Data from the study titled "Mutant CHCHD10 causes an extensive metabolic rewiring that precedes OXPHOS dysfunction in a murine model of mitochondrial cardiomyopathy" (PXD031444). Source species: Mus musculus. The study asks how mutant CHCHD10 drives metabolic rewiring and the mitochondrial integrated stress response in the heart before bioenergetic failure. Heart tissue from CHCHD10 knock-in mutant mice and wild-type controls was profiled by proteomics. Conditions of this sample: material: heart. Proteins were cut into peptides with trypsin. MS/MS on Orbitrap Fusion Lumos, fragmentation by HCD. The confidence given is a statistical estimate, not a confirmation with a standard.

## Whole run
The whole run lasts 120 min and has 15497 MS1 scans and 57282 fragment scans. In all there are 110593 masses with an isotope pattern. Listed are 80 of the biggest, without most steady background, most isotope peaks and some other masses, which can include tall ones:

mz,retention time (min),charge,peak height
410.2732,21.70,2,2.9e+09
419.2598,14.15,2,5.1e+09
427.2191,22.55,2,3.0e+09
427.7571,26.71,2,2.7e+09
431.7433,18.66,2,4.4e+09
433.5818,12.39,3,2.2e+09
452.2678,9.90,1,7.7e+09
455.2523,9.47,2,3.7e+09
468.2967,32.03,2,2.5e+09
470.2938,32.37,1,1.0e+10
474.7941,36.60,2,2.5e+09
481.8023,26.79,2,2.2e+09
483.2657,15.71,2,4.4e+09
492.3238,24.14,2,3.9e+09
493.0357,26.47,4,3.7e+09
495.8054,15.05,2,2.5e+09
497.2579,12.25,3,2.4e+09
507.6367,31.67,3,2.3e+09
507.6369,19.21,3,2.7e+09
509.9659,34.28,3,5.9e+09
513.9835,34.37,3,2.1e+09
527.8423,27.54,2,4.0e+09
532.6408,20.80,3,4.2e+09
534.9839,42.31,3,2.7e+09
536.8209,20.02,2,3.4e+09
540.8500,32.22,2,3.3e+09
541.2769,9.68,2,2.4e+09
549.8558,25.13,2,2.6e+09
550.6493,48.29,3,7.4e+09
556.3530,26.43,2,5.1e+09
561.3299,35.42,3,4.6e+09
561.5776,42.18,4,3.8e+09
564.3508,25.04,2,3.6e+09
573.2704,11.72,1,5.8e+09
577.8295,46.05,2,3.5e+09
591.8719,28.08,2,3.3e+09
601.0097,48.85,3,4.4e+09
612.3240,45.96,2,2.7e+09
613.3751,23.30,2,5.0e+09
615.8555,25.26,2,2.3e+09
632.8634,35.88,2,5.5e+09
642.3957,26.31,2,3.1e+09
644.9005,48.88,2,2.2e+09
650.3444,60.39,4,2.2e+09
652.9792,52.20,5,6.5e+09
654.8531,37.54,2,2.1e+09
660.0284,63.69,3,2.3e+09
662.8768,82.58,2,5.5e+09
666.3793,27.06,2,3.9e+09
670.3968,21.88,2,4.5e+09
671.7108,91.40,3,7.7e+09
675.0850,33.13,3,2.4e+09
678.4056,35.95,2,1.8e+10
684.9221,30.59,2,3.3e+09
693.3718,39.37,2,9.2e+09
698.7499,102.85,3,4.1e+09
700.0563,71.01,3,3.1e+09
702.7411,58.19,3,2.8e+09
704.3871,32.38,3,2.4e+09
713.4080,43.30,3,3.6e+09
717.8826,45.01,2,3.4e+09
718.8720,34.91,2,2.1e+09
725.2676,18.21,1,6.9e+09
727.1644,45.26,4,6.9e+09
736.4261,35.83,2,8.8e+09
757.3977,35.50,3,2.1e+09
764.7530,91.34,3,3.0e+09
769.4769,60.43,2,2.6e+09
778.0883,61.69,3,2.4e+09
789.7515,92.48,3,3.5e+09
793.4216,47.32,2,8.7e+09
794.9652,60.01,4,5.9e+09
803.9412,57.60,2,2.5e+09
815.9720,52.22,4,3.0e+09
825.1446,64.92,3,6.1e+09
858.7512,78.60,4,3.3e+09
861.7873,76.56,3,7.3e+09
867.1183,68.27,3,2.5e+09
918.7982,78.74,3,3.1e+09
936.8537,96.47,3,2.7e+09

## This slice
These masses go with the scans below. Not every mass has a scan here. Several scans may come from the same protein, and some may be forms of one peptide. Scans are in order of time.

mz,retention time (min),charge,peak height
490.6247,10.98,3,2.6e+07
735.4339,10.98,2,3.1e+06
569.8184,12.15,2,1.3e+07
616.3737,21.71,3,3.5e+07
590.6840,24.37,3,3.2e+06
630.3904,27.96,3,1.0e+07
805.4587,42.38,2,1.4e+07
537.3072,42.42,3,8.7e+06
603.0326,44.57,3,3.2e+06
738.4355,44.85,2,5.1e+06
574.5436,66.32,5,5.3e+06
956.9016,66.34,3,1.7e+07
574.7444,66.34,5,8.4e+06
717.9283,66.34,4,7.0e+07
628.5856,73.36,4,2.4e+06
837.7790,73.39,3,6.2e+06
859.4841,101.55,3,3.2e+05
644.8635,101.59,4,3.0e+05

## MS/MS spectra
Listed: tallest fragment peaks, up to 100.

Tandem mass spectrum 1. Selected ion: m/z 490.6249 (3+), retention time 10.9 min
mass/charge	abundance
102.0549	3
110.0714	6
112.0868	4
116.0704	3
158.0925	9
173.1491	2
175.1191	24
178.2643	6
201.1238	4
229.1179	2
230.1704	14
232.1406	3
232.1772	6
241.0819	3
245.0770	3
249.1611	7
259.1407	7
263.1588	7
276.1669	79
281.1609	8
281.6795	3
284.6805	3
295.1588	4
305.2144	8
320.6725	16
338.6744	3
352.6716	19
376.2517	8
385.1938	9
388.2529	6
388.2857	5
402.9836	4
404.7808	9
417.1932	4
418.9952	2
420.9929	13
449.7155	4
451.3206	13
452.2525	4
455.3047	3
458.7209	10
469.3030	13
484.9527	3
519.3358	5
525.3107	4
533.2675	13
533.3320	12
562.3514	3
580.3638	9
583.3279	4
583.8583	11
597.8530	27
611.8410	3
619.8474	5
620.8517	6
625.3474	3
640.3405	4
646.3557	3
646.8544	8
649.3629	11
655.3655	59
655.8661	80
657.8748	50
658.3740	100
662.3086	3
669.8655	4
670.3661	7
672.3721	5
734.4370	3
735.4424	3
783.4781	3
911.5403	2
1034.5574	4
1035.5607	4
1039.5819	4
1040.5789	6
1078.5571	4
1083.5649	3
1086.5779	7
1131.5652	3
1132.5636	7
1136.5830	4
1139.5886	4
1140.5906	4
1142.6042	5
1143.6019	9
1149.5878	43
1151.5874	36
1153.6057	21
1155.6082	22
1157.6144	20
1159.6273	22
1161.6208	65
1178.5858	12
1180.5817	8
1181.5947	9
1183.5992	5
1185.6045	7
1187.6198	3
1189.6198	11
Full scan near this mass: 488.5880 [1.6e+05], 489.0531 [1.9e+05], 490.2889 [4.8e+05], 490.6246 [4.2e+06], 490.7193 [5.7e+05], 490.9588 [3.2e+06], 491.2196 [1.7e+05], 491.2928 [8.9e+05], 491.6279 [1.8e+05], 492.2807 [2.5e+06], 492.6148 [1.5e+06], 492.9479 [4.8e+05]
Peak assignments:
175.1191  y1
276.1669  y2
533.2675  y4
662.3086  y5
376.2517  b1
404.7808  b2++
469.3030  b3++
533.3320  b4++
597.8530  b5++
158.0925  y1-NH3
259.1407  y2-NH3
484.9527  parent-NH3+++
102.0549  immonium E
112.0868  immonium R-NH3
305.2144  whole tag
Shortlist: {"[TMTpro]-AK[TMTpro]EQETR": "high"}

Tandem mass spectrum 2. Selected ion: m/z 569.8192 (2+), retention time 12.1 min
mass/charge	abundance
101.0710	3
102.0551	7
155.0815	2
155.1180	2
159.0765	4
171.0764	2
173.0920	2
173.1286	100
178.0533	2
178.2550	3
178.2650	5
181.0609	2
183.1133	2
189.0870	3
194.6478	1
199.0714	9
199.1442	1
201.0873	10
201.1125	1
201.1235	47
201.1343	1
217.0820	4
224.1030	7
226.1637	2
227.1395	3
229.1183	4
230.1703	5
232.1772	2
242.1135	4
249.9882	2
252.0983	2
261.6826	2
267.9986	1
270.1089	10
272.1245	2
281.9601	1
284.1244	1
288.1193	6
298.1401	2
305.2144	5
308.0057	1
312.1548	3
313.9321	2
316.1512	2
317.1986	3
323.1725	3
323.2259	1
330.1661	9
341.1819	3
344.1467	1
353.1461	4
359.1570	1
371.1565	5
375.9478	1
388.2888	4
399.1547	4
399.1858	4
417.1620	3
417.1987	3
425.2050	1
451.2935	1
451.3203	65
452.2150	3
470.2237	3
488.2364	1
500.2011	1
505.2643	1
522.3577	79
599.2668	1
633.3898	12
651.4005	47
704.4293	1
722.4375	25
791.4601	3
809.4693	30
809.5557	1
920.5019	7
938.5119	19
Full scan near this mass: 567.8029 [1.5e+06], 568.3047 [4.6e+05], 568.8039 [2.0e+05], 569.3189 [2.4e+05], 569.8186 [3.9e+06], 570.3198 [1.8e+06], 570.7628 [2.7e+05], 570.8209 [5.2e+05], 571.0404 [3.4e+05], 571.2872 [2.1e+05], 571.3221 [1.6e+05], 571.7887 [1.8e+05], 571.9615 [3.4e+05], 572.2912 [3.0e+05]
Peak assignments:
451.3203  y1
522.3577  y2
651.4005  y3
722.4375  y4
809.4693  y5
938.5119  y6
201.1235  b2
330.1661  b3
417.1987  b4
488.2364  b5
633.3898  y3-H2O
704.4293  y4-H2O
791.4601  y5-H2O
920.5019  y6-H2O
183.1133  b2-H2O
312.1548  b3-H2O
399.1858  b4-H2O
470.2237  b5-H2O
599.2668  b6-H2O
173.1286  a2
159.0765  internal SA
173.0920  internal AE-CO
189.0870  internal ES-CO
199.0714  internal ES-H2O
201.0873  internal AE
217.0820  internal ES
229.1183  internal VE
270.1089  internal ESA-H2O
272.1245  internal AEA
288.1193  internal ESA
298.1401  internal VES-H2O
316.1512  internal VES
359.1570  internal SAEA
417.1620  internal ESAE
102.0551  immonium E
305.2144  whole tag
Shortlist: {"TVESAEAK[TMTpro]": "very high"}

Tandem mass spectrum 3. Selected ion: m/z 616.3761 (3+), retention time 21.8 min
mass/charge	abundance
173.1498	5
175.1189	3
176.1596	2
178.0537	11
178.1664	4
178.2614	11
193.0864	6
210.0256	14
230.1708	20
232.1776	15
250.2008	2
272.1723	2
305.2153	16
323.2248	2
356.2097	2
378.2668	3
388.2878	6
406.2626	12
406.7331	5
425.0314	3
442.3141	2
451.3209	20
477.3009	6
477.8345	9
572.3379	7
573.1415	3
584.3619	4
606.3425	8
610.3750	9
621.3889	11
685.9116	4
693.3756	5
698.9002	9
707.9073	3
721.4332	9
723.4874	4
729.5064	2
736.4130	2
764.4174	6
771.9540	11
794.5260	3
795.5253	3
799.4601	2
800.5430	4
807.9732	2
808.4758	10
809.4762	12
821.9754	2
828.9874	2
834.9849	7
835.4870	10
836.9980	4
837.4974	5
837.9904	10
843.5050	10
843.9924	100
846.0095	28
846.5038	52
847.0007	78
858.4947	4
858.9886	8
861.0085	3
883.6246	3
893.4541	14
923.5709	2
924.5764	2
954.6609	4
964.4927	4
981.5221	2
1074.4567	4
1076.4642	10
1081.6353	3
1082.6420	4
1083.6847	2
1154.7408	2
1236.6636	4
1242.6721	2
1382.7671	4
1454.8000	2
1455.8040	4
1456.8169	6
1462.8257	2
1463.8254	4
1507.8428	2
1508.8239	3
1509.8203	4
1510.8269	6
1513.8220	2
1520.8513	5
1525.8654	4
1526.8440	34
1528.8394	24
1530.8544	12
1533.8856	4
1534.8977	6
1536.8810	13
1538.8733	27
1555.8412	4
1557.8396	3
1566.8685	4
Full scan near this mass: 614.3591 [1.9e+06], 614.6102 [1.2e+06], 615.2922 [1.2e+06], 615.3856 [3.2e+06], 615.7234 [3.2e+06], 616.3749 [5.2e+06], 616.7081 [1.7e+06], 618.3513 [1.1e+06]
Peak assignments:
451.3209  y1
883.6246  y2
442.3141  y2++
954.6609  y3
477.8345  y3++
1154.7408  y5
621.3889  y6++
685.9116  y7++
721.4332  y8++
406.2626  b1
477.3009  b2
606.3425  b3
693.3756  b4
764.4174  b5
893.4541  b6
964.4927  b7
698.9002  b8++
378.2668  a1
736.4130  a5
610.3750  parent-H2O+++
305.2153  whole tag
Shortlist: {"[TMTpro]-TAESAEAK[TMTpro]K[TMTpro]": "very high"}

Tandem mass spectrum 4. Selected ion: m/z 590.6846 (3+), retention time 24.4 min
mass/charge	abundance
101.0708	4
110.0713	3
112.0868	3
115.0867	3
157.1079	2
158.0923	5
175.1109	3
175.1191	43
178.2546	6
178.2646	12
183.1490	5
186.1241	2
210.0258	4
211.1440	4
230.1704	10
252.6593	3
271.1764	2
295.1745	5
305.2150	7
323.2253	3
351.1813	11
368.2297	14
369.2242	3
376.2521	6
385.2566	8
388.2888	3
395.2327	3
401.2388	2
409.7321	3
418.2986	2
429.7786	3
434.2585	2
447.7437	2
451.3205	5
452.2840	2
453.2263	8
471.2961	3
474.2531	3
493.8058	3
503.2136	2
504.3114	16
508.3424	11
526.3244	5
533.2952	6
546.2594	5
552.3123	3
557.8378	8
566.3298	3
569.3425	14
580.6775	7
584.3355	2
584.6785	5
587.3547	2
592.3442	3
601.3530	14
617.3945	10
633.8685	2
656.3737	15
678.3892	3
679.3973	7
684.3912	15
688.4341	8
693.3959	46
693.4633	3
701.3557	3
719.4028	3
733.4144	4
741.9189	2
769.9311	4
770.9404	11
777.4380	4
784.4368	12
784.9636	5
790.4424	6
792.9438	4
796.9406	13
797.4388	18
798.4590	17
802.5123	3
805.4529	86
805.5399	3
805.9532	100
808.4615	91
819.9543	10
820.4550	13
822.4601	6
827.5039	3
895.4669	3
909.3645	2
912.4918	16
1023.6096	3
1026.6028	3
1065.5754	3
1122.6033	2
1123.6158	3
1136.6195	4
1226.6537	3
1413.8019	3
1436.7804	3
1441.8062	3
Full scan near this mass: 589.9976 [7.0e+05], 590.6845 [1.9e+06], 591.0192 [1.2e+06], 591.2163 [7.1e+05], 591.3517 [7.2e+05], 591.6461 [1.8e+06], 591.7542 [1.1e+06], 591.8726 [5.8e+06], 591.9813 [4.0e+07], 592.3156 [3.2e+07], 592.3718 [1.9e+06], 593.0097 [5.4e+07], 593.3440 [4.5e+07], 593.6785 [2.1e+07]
Peak assignments:
175.1191  y1
385.2566  y3
569.3425  y5
656.3737  y6
784.4368  y7
912.4918  y8
633.8685  y11++
376.2521  b1
504.3114  b2
617.3945  b3
688.4341  b4
429.7786  b5++
493.8058  b6++
557.8378  b7++
601.3530  b8++
693.3959  b10++
741.9189  b11++
798.4590  b12++
157.1079  y1-H2O
158.0923  y1-NH3
271.1764  y2-NH3
368.2297  y3-NH3
552.3123  y5-NH3
895.4669  y8-NH3
447.7437  y8-H2O++
1065.5754  y9-NH3
533.2952  y9-NH3++
1136.6195  y10-NH3
592.3442  b8-H2O++
684.3912  b10-H2O++
733.4144  b11-NH3++
584.6785  parent-H2O+++
395.2327  internal PSPI
101.0708  immonium Q
112.0868  immonium R-NH3
305.2150  whole tag
Shortlist: {"[TMTpro]-AQLAR[Methyl]QQSPSPIR": "high"}

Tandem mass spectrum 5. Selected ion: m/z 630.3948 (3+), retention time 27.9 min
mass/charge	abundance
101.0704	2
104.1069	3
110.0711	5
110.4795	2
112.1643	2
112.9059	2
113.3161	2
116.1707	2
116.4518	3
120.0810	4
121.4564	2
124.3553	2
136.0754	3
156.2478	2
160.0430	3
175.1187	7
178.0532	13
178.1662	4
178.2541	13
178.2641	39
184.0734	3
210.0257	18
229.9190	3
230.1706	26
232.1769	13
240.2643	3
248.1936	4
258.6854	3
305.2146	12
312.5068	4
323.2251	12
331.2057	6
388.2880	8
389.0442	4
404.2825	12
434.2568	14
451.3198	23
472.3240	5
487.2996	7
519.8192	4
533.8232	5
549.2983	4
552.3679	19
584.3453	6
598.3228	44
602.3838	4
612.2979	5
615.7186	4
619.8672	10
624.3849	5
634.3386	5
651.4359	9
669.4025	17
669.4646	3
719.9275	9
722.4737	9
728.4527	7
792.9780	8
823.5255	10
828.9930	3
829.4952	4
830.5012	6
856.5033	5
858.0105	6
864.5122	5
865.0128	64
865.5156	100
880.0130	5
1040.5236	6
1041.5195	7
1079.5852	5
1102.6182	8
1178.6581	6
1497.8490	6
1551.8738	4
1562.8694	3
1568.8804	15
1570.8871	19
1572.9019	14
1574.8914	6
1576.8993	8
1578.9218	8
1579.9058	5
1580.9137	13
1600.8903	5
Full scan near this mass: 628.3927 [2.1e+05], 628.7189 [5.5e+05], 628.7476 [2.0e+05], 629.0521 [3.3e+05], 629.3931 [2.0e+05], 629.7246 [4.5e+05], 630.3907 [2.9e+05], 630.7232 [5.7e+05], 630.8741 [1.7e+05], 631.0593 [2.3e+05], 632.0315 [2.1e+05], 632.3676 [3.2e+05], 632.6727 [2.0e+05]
Peak assignments:
451.3198  y1
552.3679  y2
651.4359  y3
722.4737  y4
823.5255  y5
728.4527  y8++
434.2568  b1
634.3386  b3
533.8232  b4++
584.3453  b5++
619.8672  b6++
669.4025  b7++
719.9275  b8++
624.3849  parent-H2O+++
305.2146  whole tag
Shortlist: {"[TMTpro]-EAEK[TMTpro]TAVTK[TMTpro]": "high"}

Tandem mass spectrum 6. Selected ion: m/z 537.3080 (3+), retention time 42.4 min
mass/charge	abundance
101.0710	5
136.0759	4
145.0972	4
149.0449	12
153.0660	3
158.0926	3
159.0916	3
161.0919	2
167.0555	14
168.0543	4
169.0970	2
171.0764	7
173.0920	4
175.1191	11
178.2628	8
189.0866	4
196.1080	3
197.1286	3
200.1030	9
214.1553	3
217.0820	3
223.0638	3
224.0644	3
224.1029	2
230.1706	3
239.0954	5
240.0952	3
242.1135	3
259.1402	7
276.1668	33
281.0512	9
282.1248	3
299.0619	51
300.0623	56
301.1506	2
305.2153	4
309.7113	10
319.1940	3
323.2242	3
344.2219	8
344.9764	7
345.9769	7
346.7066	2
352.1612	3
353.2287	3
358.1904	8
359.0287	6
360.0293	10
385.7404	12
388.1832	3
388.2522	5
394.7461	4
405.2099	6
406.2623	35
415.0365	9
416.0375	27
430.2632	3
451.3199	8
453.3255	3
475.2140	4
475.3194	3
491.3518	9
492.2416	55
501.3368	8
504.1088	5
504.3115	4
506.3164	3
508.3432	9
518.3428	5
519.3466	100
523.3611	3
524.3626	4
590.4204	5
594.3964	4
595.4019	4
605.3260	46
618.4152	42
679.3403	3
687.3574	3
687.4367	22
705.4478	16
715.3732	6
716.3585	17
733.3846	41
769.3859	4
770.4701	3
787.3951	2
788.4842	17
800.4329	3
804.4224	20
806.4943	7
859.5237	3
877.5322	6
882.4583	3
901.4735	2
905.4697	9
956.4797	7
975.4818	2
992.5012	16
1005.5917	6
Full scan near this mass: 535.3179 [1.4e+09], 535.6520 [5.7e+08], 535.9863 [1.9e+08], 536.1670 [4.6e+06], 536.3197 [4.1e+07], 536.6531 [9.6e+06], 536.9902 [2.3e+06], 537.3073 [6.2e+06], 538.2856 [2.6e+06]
Peak assignments:
175.1191  y1
276.1668  y2
405.2099  y3
492.2416  y4
605.3260  y5
733.3846  y6
804.4224  y7
905.4697  y8
992.5012  y9
406.2623  b1
519.3466  b2
618.4152  b3
705.4478  b4
806.4943  b5
877.5322  b6
1005.5917  b7
158.0926  y1-NH3
259.1402  y2-NH3
388.1832  y3-NH3
475.2140  y4-NH3
715.3732  y6-H2O
716.3585  y6-NH3
358.1904  y6-H2O++
787.3951  y7-NH3
975.4818  y9-NH3
501.3368  b2-H2O
687.4367  b4-H2O
788.4842  b5-H2O
859.5237  b6-H2O
491.3518  a2
590.4204  a3
145.0972  internal TA-CO
161.0919  internal ST-CO
171.0764  internal ST-H2O
173.0920  internal TA
189.0866  internal ST
200.1030  internal AQ
217.0820  internal SE
301.1506  internal TAQ
101.0710  immonium Q
305.2153  whole tag
Shortlist: {"[TMTpro]-TIVSTAQISETR": "very high"}

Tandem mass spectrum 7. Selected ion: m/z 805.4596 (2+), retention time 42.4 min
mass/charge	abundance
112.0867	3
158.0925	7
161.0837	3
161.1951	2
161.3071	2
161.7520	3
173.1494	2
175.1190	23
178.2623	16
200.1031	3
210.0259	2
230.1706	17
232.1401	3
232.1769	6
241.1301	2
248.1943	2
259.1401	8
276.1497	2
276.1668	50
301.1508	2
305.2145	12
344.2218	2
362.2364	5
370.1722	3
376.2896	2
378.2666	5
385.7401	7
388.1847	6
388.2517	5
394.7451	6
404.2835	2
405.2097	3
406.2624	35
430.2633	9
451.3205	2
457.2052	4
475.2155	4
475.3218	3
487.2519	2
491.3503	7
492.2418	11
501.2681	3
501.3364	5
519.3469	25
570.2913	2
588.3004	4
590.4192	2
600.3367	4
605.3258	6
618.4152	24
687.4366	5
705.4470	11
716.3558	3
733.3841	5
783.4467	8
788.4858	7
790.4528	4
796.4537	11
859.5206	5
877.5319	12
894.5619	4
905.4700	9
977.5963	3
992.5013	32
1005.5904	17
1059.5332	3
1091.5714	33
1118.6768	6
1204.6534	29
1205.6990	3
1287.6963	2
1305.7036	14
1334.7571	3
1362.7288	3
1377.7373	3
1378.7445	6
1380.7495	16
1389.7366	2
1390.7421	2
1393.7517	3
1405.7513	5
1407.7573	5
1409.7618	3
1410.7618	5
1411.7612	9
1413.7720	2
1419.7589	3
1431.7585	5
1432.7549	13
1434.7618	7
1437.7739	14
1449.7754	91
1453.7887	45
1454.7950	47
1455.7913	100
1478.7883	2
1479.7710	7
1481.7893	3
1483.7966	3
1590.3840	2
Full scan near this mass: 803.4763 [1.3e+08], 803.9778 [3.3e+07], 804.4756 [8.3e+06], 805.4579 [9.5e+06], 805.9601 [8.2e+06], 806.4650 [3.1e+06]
The same neutral mass as scan 6, in a different charge state and at about the same time. Recurring here: scan 6's y1, y2, y3, y4, y5, y6, y8 and y9.
Peak assignments:
175.1190  y1
276.1668  y2
405.2097  y3
492.2418  y4
605.3258  y5
733.3841  y6
905.4700  y8
992.5013  y9
1091.5714  y10
1204.6534  y11
406.2624  b1
519.3469  b2
618.4152  b3
705.4470  b4
877.5319  b6
1005.5904  b7
1118.6768  b8
1205.6990  b9
1334.7571  b10
158.0925  y1-NH3
259.1401  y2-NH3
388.1847  y3-NH3
475.2155  y4-NH3
588.3004  y5-NH3
716.3558  y6-NH3
501.3364  b2-H2O
687.4366  b4-H2O
788.4858  b5-H2O
859.5206  b6-H2O
378.2666  a1
491.3503  a2
590.4192  a3
977.5963  a7
796.4537  parent-H2O++
200.1031  internal AQ
301.1508  internal TAQ
112.0867  immonium R-NH3
305.2145  whole tag
Shortlist: {"[TMTpro]-TIVSTAQISETR": "very high"}

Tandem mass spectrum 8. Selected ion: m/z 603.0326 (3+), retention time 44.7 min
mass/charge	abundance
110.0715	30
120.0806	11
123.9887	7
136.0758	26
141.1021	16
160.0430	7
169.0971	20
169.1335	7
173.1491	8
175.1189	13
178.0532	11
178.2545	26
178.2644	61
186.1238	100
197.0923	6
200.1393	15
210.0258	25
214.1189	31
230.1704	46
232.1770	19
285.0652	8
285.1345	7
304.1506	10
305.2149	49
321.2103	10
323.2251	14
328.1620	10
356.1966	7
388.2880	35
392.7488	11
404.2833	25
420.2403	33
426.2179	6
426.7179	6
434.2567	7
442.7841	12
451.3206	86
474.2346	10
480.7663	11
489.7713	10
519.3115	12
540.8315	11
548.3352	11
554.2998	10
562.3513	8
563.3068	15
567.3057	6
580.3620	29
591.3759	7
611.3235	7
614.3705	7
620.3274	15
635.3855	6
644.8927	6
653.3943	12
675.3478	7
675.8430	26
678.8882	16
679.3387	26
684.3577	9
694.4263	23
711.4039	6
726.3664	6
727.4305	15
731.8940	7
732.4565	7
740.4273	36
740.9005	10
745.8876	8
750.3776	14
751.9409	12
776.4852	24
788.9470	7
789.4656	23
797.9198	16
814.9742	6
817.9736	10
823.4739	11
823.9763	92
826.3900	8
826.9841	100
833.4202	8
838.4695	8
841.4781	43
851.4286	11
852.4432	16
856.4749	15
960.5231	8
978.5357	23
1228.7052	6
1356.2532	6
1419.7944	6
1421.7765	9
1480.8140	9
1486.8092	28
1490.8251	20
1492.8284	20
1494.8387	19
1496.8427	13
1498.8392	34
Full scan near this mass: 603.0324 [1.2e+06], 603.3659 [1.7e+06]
Peak assignments:
451.3206  y1
580.3620  y2
727.4305  y3
856.4749  y4
644.8927  y5++
694.4263  y6++
420.2403  b1
519.3115  b2
540.8315  b4++
614.3705  b5++
678.8882  b6++
562.3513  y2-H2O
838.4695  y4-H2O
120.0806  immonium F
305.2149  whole tag
Shortlist: {"[TMTpro]-DVK[TMTpro]EFEK[TMTpro]": "very high"}

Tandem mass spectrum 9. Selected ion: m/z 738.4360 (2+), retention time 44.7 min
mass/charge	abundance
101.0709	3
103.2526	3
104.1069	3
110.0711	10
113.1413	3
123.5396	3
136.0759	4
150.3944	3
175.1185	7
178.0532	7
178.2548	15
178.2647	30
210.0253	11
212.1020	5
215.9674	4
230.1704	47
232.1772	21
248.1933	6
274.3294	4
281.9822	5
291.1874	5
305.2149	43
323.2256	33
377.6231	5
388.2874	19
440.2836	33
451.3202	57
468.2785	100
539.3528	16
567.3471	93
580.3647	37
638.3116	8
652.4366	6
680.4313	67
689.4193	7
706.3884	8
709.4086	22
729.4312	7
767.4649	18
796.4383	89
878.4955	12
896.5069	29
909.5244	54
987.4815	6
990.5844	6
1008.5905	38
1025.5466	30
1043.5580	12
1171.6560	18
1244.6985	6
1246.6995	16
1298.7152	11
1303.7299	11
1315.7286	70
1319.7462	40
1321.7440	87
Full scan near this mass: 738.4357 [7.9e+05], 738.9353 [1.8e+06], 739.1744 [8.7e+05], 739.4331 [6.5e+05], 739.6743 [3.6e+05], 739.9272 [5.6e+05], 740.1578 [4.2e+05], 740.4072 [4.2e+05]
Peak assignments:
451.3202  y1
580.3647  y2
709.4086  y3
796.4383  y4
909.5244  y5
1008.5905  y6
468.2785  b1
567.3471  b2
680.4313  b3
767.4649  b4
896.5069  b5
1025.5466  b6
990.5844  y6-H2O
878.4955  b5-H2O
440.2836  a1
539.3528  a2
652.4366  a3
729.4312  parent-H2O++
136.0759  immonium Y
305.2149  whole tag
Shortlist: {"[TMTpro]-YVISEEK[TMTpro]": "very high"}

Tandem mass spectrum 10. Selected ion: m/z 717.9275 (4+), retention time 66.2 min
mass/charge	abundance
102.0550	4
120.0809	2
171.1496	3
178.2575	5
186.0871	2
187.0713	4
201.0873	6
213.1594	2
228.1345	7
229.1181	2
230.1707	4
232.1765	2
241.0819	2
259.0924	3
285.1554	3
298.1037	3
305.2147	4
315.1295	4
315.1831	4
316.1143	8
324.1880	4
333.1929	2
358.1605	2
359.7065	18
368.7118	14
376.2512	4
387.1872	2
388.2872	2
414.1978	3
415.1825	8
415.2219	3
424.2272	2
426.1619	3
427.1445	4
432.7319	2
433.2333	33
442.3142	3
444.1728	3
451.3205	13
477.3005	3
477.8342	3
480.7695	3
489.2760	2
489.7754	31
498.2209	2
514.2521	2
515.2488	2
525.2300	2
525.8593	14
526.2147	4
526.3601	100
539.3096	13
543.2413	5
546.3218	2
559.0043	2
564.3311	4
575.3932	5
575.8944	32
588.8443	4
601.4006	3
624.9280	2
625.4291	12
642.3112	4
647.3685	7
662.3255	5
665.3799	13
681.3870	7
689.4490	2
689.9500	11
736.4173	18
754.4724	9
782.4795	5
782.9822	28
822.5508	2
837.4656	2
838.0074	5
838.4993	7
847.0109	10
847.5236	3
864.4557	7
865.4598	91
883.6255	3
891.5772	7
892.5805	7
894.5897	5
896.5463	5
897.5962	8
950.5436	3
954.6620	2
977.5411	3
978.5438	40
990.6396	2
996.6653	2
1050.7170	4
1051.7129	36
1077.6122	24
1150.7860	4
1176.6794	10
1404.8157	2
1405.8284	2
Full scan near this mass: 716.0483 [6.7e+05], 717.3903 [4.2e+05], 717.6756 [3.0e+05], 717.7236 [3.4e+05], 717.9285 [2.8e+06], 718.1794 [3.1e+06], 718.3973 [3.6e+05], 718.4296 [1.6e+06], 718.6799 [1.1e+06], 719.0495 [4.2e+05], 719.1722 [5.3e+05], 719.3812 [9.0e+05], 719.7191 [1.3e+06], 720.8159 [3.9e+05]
Peak assignments:
451.3205  y1
883.6255  y2
442.3142  y2++
954.6620  y3
477.8342  y3++
1051.7129  y4
526.3601  y4++
1150.7860  y5
575.8944  y5++
625.4291  y6++
689.9500  y7++
754.4724  y8++
782.9822  y9++
847.0109  y10++
896.5463  y11++
376.2512  b1
477.3005  b2
564.3311  b3
665.3799  b4
736.4173  b5
865.4598  b6
978.5438  b7
1077.6122  b8
1176.6794  b9
838.0074  y10-H2O++
838.4993  y10-NH3++
546.3218  b3-H2O
647.3685  b4-H2O
837.4656  a6
950.5436  a7
186.0871  internal QG
187.0713  internal GE
201.0873  internal AE
213.1594  internal LV
228.1345  internal VQ
229.1181  internal EV
241.0819  internal EE-H2O
259.0924  internal EE
285.1554  internal VQG
298.1037  internal GEE-H2O
315.1295  internal QGE
316.1143  internal GEE
358.1605  internal EEV
414.1978  internal VQGE
415.1825  internal GEEV
415.2219  internal TAEL
444.1728  internal QGEE
601.4006  internal PAK[TMTpro]
102.0550  immonium E
305.2147  whole tag
Shortlist: {"[TMTpro]-ATSTAELVVQGEEVVPAK[TMTpro]K[TMTpro]": "very high"}

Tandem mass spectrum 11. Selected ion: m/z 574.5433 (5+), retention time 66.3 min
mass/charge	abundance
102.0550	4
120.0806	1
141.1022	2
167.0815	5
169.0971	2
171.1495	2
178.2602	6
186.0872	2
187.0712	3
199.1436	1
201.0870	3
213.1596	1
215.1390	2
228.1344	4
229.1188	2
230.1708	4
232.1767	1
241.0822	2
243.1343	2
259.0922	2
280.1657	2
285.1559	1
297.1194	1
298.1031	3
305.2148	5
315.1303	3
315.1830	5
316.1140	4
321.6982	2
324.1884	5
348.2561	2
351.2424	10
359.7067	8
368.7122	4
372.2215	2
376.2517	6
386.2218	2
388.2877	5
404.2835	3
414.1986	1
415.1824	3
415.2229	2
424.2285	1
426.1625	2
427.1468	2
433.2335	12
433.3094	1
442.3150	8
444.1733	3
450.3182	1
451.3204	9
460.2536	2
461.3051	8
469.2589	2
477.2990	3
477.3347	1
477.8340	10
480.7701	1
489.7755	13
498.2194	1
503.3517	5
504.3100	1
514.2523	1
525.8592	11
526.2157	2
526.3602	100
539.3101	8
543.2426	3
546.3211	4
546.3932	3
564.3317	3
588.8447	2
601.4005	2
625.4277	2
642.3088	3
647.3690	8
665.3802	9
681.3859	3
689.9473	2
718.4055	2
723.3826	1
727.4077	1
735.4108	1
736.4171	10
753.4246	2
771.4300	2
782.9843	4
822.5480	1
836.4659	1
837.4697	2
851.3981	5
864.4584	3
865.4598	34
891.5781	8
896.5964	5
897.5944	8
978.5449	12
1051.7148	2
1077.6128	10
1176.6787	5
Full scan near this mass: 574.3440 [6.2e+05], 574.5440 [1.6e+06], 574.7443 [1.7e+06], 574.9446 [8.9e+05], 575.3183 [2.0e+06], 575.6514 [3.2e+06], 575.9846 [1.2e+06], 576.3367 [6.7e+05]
The same neutral mass as scan 10, at another charge and at about the same time. Shared peaks include that scan's y1, y2++, y3++, y4, y4++, y6++, y7++ and y9++.
Peak assignments:
451.3204  y1
442.3150  y2++
477.8340  y3++
1051.7148  y4
526.3602  y4++
351.2424  y4+++
625.4277  y6++
689.9473  y7++
782.9843  y9++
376.2517  b1
477.2990  b2
564.3317  b3
665.3802  b4
736.4171  b5
865.4598  b6
978.5449  b7
1077.6128  b8
1176.6787  b9
433.3094  y1-H2O
546.3211  b3-H2O
647.3690  b4-H2O
718.4055  b5-H2O
348.2561  a1
837.4697  a6
141.1022  internal PA-CO
169.0971  internal PA
171.1495  internal VV-CO
186.0872  internal QG
187.0712  internal GE
199.1436  internal VV
201.0870  internal AE
213.1596  internal LV
215.1390  internal EL-CO
228.1344  internal VQ
229.1188  internal EV
241.0822  internal EE-H2O
243.1343  internal EL
259.0922  internal EE
285.1559  internal VQG
297.1194  internal QGE-H2O
298.1031  internal GEE-H2O
315.1303  internal QGE
316.1140  internal GEE
414.1986  internal VQGE
415.1824  internal GEEV
444.1733  internal QGEE
601.4005  internal PAK[TMTpro]
102.0550  immonium E
305.2148  whole tag
Shortlist: {"[TMTpro]-ATSTAELVVQGEEVVPAK[TMTpro]K[TMTpro]": "very high"}

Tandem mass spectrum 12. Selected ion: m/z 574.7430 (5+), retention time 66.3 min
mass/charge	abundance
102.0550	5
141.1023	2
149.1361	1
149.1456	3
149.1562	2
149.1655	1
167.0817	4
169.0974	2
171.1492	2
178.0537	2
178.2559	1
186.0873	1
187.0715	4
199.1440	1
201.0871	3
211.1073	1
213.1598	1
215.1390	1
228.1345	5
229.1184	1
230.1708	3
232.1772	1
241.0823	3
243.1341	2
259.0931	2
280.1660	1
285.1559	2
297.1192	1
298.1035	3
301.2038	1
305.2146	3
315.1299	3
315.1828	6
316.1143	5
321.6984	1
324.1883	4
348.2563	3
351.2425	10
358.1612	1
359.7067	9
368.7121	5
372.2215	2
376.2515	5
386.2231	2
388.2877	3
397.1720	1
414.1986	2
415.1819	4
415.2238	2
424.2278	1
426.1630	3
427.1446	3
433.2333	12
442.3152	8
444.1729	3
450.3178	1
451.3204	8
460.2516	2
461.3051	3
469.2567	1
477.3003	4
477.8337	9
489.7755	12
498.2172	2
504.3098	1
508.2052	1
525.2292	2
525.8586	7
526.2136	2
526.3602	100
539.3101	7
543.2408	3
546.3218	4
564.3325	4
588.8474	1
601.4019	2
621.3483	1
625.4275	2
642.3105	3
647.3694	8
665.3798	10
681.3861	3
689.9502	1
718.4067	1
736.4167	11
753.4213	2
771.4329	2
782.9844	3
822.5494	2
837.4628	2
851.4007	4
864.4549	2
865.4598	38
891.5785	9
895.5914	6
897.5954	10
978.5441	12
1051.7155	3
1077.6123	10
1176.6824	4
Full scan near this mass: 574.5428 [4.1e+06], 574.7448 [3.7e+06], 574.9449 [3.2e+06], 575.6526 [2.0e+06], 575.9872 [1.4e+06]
Peak assignments:
451.3204  y1
442.3152  y2++
477.8337  y3++
1051.7155  y4
526.3602  y4++
351.2425  y4+++
625.4275  y6++
689.9502  y7++
782.9844  y9++
376.2515  b1
477.3003  b2
564.3325  b3
665.3798  b4
736.4167  b5
865.4598  b6
978.5441  b7
1077.6123  b8
1176.6824  b9
546.3218  b3-H2O
647.3694  b4-H2O
718.4067  b5-H2O
348.2563  a1
837.4628  a6
141.1023  internal PA-CO
169.0974  internal PA
171.1492  internal VV-CO
186.0873  internal QG
187.0715  internal GE
199.1440  internal VV
201.0871  internal AE
211.1073  internal EV-H2O
213.1598  internal LV
215.1390  internal EL-CO
228.1345  internal VQ
229.1184  internal EV
241.0823  internal EE-H2O
243.1341  internal EL
259.0931  internal EE
285.1559  internal VQG
297.1192  internal QGE-H2O
298.1035  internal GEE-H2O
315.1299  internal QGE
316.1143  internal GEE
358.1612  internal EEV
414.1986  internal VQGE
415.1819  internal GEEV
444.1729  internal QGEE
601.4019  internal PAK[TMTpro]
102.0550  immonium E
305.2146  whole tag
Shortlist: {"[TMTpro]-ATSTAELVVQGEEVVPAK[TMTpro]K[TMTpro] isolated at M+1": "very high"}

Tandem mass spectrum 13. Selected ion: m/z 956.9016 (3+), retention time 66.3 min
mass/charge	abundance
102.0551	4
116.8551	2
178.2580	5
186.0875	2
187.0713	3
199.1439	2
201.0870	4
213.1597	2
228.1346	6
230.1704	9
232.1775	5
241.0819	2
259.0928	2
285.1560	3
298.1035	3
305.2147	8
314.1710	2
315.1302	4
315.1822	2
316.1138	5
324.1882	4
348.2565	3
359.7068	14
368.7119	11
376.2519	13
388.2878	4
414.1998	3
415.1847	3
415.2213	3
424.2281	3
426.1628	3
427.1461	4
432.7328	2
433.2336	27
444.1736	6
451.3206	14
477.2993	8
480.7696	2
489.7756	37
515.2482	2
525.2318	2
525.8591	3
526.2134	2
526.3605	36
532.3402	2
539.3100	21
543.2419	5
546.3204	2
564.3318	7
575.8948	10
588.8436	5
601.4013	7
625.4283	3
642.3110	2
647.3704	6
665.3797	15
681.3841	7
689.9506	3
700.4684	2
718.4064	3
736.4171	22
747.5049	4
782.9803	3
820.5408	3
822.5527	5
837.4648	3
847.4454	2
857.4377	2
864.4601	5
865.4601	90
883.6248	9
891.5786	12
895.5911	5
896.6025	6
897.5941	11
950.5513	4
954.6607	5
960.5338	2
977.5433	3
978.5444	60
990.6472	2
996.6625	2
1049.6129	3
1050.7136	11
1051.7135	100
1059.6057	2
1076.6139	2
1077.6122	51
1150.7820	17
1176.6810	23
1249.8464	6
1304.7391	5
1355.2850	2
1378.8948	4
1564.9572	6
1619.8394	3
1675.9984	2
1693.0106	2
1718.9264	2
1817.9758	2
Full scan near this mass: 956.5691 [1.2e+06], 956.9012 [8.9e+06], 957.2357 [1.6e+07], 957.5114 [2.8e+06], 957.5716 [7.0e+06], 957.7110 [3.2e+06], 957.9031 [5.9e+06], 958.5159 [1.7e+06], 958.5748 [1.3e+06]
The same neutral mass as scan 10, at another charge and at about the same time. The peaks in common include scan 10's y3, y4, y4++, y5, y5++, y6++, y7++ and y9++.
Peak assignments:
451.3206  y1
883.6248  y2
954.6607  y3
1051.7135  y4
526.3605  y4++
1150.7820  y5
575.8948  y5++
1249.8464  y6
625.4283  y6++
1378.8948  y7
689.9506  y7++
1564.9572  y9
782.9803  y9++
1693.0106  y10
376.2519  b1
477.2993  b2
564.3318  b3
665.3797  b4
736.4171  b5
865.4601  b6
978.5444  b7
1077.6122  b8
1176.6810  b9
1304.7391  b10
1619.8394  b13
1718.9264  b14
1817.9758  b15
1675.9984  y10-NH3
546.3204  b3-H2O
647.3704  b4-H2O
718.4064  b5-H2O
847.4454  b6-H2O
960.5338  b7-H2O
1059.6057  b8-H2O
348.2565  a1
837.4648  a6
950.5513  a7
1049.6129  a8
186.0875  internal QG
187.0713  internal GE
199.1439  internal VV
201.0870  internal AE
213.1597  internal LV
228.1346  internal VQ
241.0819  internal EE-H2O
259.0928  internal EE
285.1560  internal VQG
298.1035  internal GEE-H2O
314.1710  internal AEL
315.1302  internal QGE
316.1138  internal GEE
414.1998  internal VQGE
415.1847  internal GEEV
415.2213  internal TAEL
444.1736  internal QGEE
601.4013  internal PAK[TMTpro]
700.4684  internal VPAK[TMTpro]
102.0551  immonium E
305.2147  whole tag
Shortlist: {"[TMTpro]-ATSTAELVVQGEEVVPAK[TMTpro]K[TMTpro]": "very high"}

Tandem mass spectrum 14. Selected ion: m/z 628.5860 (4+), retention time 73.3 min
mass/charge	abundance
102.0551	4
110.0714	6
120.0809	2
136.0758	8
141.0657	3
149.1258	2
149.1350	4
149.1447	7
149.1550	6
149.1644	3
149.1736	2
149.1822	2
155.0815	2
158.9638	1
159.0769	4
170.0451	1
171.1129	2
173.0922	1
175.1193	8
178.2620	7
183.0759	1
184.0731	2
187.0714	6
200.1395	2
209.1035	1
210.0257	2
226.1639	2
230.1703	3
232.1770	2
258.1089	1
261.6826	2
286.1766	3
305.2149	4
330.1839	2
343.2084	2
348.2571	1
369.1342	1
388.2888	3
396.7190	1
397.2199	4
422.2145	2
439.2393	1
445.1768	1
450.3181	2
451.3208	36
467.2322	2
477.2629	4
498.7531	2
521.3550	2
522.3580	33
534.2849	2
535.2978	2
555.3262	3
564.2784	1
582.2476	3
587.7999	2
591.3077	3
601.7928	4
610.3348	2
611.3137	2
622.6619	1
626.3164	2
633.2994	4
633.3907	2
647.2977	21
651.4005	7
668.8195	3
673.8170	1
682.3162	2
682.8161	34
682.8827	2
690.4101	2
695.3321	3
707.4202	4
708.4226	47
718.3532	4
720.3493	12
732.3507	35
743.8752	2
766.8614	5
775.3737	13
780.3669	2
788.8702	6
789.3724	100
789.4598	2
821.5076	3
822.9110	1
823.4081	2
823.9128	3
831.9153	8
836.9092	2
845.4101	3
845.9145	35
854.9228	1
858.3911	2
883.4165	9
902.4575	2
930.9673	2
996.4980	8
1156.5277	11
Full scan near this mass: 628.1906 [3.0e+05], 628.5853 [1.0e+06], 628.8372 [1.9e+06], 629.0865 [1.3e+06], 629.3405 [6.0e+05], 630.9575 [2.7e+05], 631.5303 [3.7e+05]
Peak assignments:
451.3208  y1
226.1639  y1++
522.3580  y2
261.6826  y2++
651.4005  y3
708.4226  y4
821.5076  y5
477.2629  b2
534.2849  b3
591.3077  b4
720.3493  b5
883.4165  b6
996.4980  b7
1156.5277  b8
647.2977  b9++
682.8161  b10++
732.3507  b11++
789.3724  b12++
845.9145  b13++
902.4575  b14++
930.9673  b15++
633.3907  y3-H2O
690.4101  y4-H2O
673.8170  b10-H2O++
780.3669  b12-H2O++
836.9092  b13-H2O++
159.0769  internal GE-CO
171.1129  internal AV
187.0714  internal GE
209.1035  internal HA
258.1089  internal GEA
369.1342  internal C[Carbamidomethyl]HA
422.2145  internal HAVN
102.0551  immonium E
110.0714  immonium H
136.0758  immonium Y
305.2149  whole tag
Shortlist: {"[TMTpro]-GDGGEYLC[Carbamidomethyl]HAVNIIGEAK[TMTpro]": "very high"}

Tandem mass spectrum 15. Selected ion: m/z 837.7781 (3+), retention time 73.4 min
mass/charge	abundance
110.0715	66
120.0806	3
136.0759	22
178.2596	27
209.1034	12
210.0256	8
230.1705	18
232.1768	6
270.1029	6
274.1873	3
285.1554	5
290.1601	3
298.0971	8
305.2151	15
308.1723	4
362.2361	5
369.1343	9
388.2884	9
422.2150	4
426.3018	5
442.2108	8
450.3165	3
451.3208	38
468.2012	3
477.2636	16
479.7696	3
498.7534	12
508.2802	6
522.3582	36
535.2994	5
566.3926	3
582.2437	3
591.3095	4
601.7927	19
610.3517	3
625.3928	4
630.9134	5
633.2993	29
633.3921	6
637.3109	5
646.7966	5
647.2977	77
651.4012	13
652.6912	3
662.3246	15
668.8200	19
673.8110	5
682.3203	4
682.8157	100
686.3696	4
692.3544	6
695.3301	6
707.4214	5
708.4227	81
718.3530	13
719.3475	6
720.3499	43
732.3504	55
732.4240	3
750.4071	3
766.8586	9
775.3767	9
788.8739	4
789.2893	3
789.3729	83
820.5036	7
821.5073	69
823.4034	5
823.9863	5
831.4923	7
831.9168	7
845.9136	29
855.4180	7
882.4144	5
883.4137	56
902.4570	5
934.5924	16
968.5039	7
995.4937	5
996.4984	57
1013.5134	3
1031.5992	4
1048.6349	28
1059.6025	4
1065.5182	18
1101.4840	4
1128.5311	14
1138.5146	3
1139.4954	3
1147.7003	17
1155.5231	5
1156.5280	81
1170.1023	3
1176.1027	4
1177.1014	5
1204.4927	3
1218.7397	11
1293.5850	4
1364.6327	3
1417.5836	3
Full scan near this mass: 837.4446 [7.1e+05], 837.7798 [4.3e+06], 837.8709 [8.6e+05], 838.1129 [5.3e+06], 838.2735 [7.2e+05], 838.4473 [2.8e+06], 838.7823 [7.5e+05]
Same neutral mass as scan 14, at another charge and at about the same time. Shared peaks include scan 14's b12++, b13++, b14++, y1, y2, y3, y4 and y5.
Peak assignments:
451.3208  y1
522.3582  y2
651.4012  y3
708.4227  y4
821.5073  y5
934.5924  y6
1048.6349  y7
1147.7003  y8
1218.7397  y9
362.2361  b1
477.2636  b2
591.3095  b4
720.3499  b5
883.4137  b6
996.4984  b7
1156.5280  b8
1293.5850  b9
647.2977  b9++
1364.6327  b10
682.8157  b10++
732.3504  b11++
789.3729  b12++
845.9136  b13++
902.4570  b14++
995.4937  b16++
633.3921  y3-H2O
1031.5992  y7-NH3
1138.5146  b8-H2O
673.8110  b10-H2O++
692.3544  a5
855.4180  a6
968.5039  a7
1128.5311  a8
209.1034  internal HA
270.1029  internal C[Carbamidomethyl]H-CO
285.1554  internal AVN
298.0971  internal C[Carbamidomethyl]H
308.1723  internal HAV
369.1343  internal C[Carbamidomethyl]HA
422.2150  internal HAVN
468.2012  internal C[Carbamidomethyl]HAV
110.0715  immonium H
136.0759  immonium Y
305.2151  whole tag
Shortlist: {"[TMTpro]-GDGGEYLC[Carbamidomethyl]HAVNIIGEAK[TMTpro]": "very high"}

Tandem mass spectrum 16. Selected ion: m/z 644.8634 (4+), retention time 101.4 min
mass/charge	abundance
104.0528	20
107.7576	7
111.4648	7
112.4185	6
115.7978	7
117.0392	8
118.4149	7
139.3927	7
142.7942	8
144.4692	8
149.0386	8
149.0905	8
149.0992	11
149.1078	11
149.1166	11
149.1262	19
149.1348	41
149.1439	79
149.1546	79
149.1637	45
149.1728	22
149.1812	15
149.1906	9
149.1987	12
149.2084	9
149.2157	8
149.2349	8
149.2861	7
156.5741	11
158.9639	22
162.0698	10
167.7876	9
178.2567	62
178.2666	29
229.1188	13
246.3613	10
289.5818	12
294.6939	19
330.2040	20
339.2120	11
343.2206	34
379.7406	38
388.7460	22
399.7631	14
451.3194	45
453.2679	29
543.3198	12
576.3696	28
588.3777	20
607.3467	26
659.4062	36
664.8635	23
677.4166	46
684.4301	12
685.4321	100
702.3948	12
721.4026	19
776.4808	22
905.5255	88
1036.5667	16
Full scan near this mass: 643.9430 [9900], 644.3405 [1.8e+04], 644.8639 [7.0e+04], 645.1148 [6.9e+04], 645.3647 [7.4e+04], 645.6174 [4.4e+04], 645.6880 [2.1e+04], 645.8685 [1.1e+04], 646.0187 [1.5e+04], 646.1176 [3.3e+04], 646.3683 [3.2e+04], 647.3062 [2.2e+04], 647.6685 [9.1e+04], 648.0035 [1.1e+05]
Peak assignments:
451.3194  y1
588.3777  y2
294.6939  y2++
685.4321  y3
343.2206  y3++
399.7631  y4++
543.3198  y7++
607.3467  y9++
664.8635  y10++
721.4026  y11++
576.3696  b3
677.4166  b4
776.4808  b5
905.5255  b6
1036.5667  b7
659.4062  b4-H2O
229.1188  internal VE
104.0528  immonium M
Shortlist: {"[TMTpro]-SIATVEMVIDGATGQ[Deamidated]LPHK[TMTpro]": "high"}

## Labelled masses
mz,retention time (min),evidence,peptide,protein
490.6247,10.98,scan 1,[TMTpro]-AK[TMTpro]EQETR,Ttn
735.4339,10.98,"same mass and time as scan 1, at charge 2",[TMTpro]-AK[TMTpro]EQETR,Ttn
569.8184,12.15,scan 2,TVESAEAK[TMTpro],a variant or close relative of Ttn
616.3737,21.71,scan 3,[TMTpro]-TAESAEAK[TMTpro]K[TMTpro],a variant or close relative of Ttn
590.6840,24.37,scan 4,[TMTpro]-AQLAR[Methyl]QQSPSPIR,Ttn
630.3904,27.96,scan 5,[TMTpro]-EAEK[TMTpro]TAVTK[TMTpro],Ttn
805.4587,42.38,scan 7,[TMTpro]-TIVSTAQISETR,Ttn
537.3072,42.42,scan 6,[TMTpro]-TIVSTAQISETR,Ttn
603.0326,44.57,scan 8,[TMTpro]-DVK[TMTpro]EFEK[TMTpro],a variant or close relative of Ttn
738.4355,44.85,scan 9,[TMTpro]-YVISEEK[TMTpro],a variant or close relative of Ttn
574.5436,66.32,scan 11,[TMTpro]-ATSTAELVVQGEEVVPAK[TMTpro]K[TMTpro],Ttn
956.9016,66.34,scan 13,[TMTpro]-ATSTAELVVQGEEVVPAK[TMTpro]K[TMTpro],Ttn
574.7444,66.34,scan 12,[TMTpro]-ATSTAELVVQGEEVVPAK[TMTpro]K[TMTpro] isolated at M+1,Ttn
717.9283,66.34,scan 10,[TMTpro]-ATSTAELVVQGEEVVPAK[TMTpro]K[TMTpro],Ttn
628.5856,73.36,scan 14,[TMTpro]-GDGGEYLC[Carbamidomethyl]HAVNIIGEAK[TMTpro],a variant or close relative of Ttn
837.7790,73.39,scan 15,[TMTpro]-GDGGEYLC[Carbamidomethyl]HAVNIIGEAK[TMTpro],a variant or close relative of Ttn
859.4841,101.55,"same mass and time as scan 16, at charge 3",[TMTpro]-SIATVEMVIDGATGQ[Deamidated]LPHK[TMTpro],Ttn
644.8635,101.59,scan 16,[TMTpro]-SIATVEMVIDGATGQ[Deamidated]LPHK[TMTpro],Ttn

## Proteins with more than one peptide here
- Scans 1, 2, 3, 4, 5, 6, 7, 8, 9, 10, 11, 12, 13, 14, 15 and 16: 11 peptides of Titin (Ttn, A2ASS6) or of its close relatives.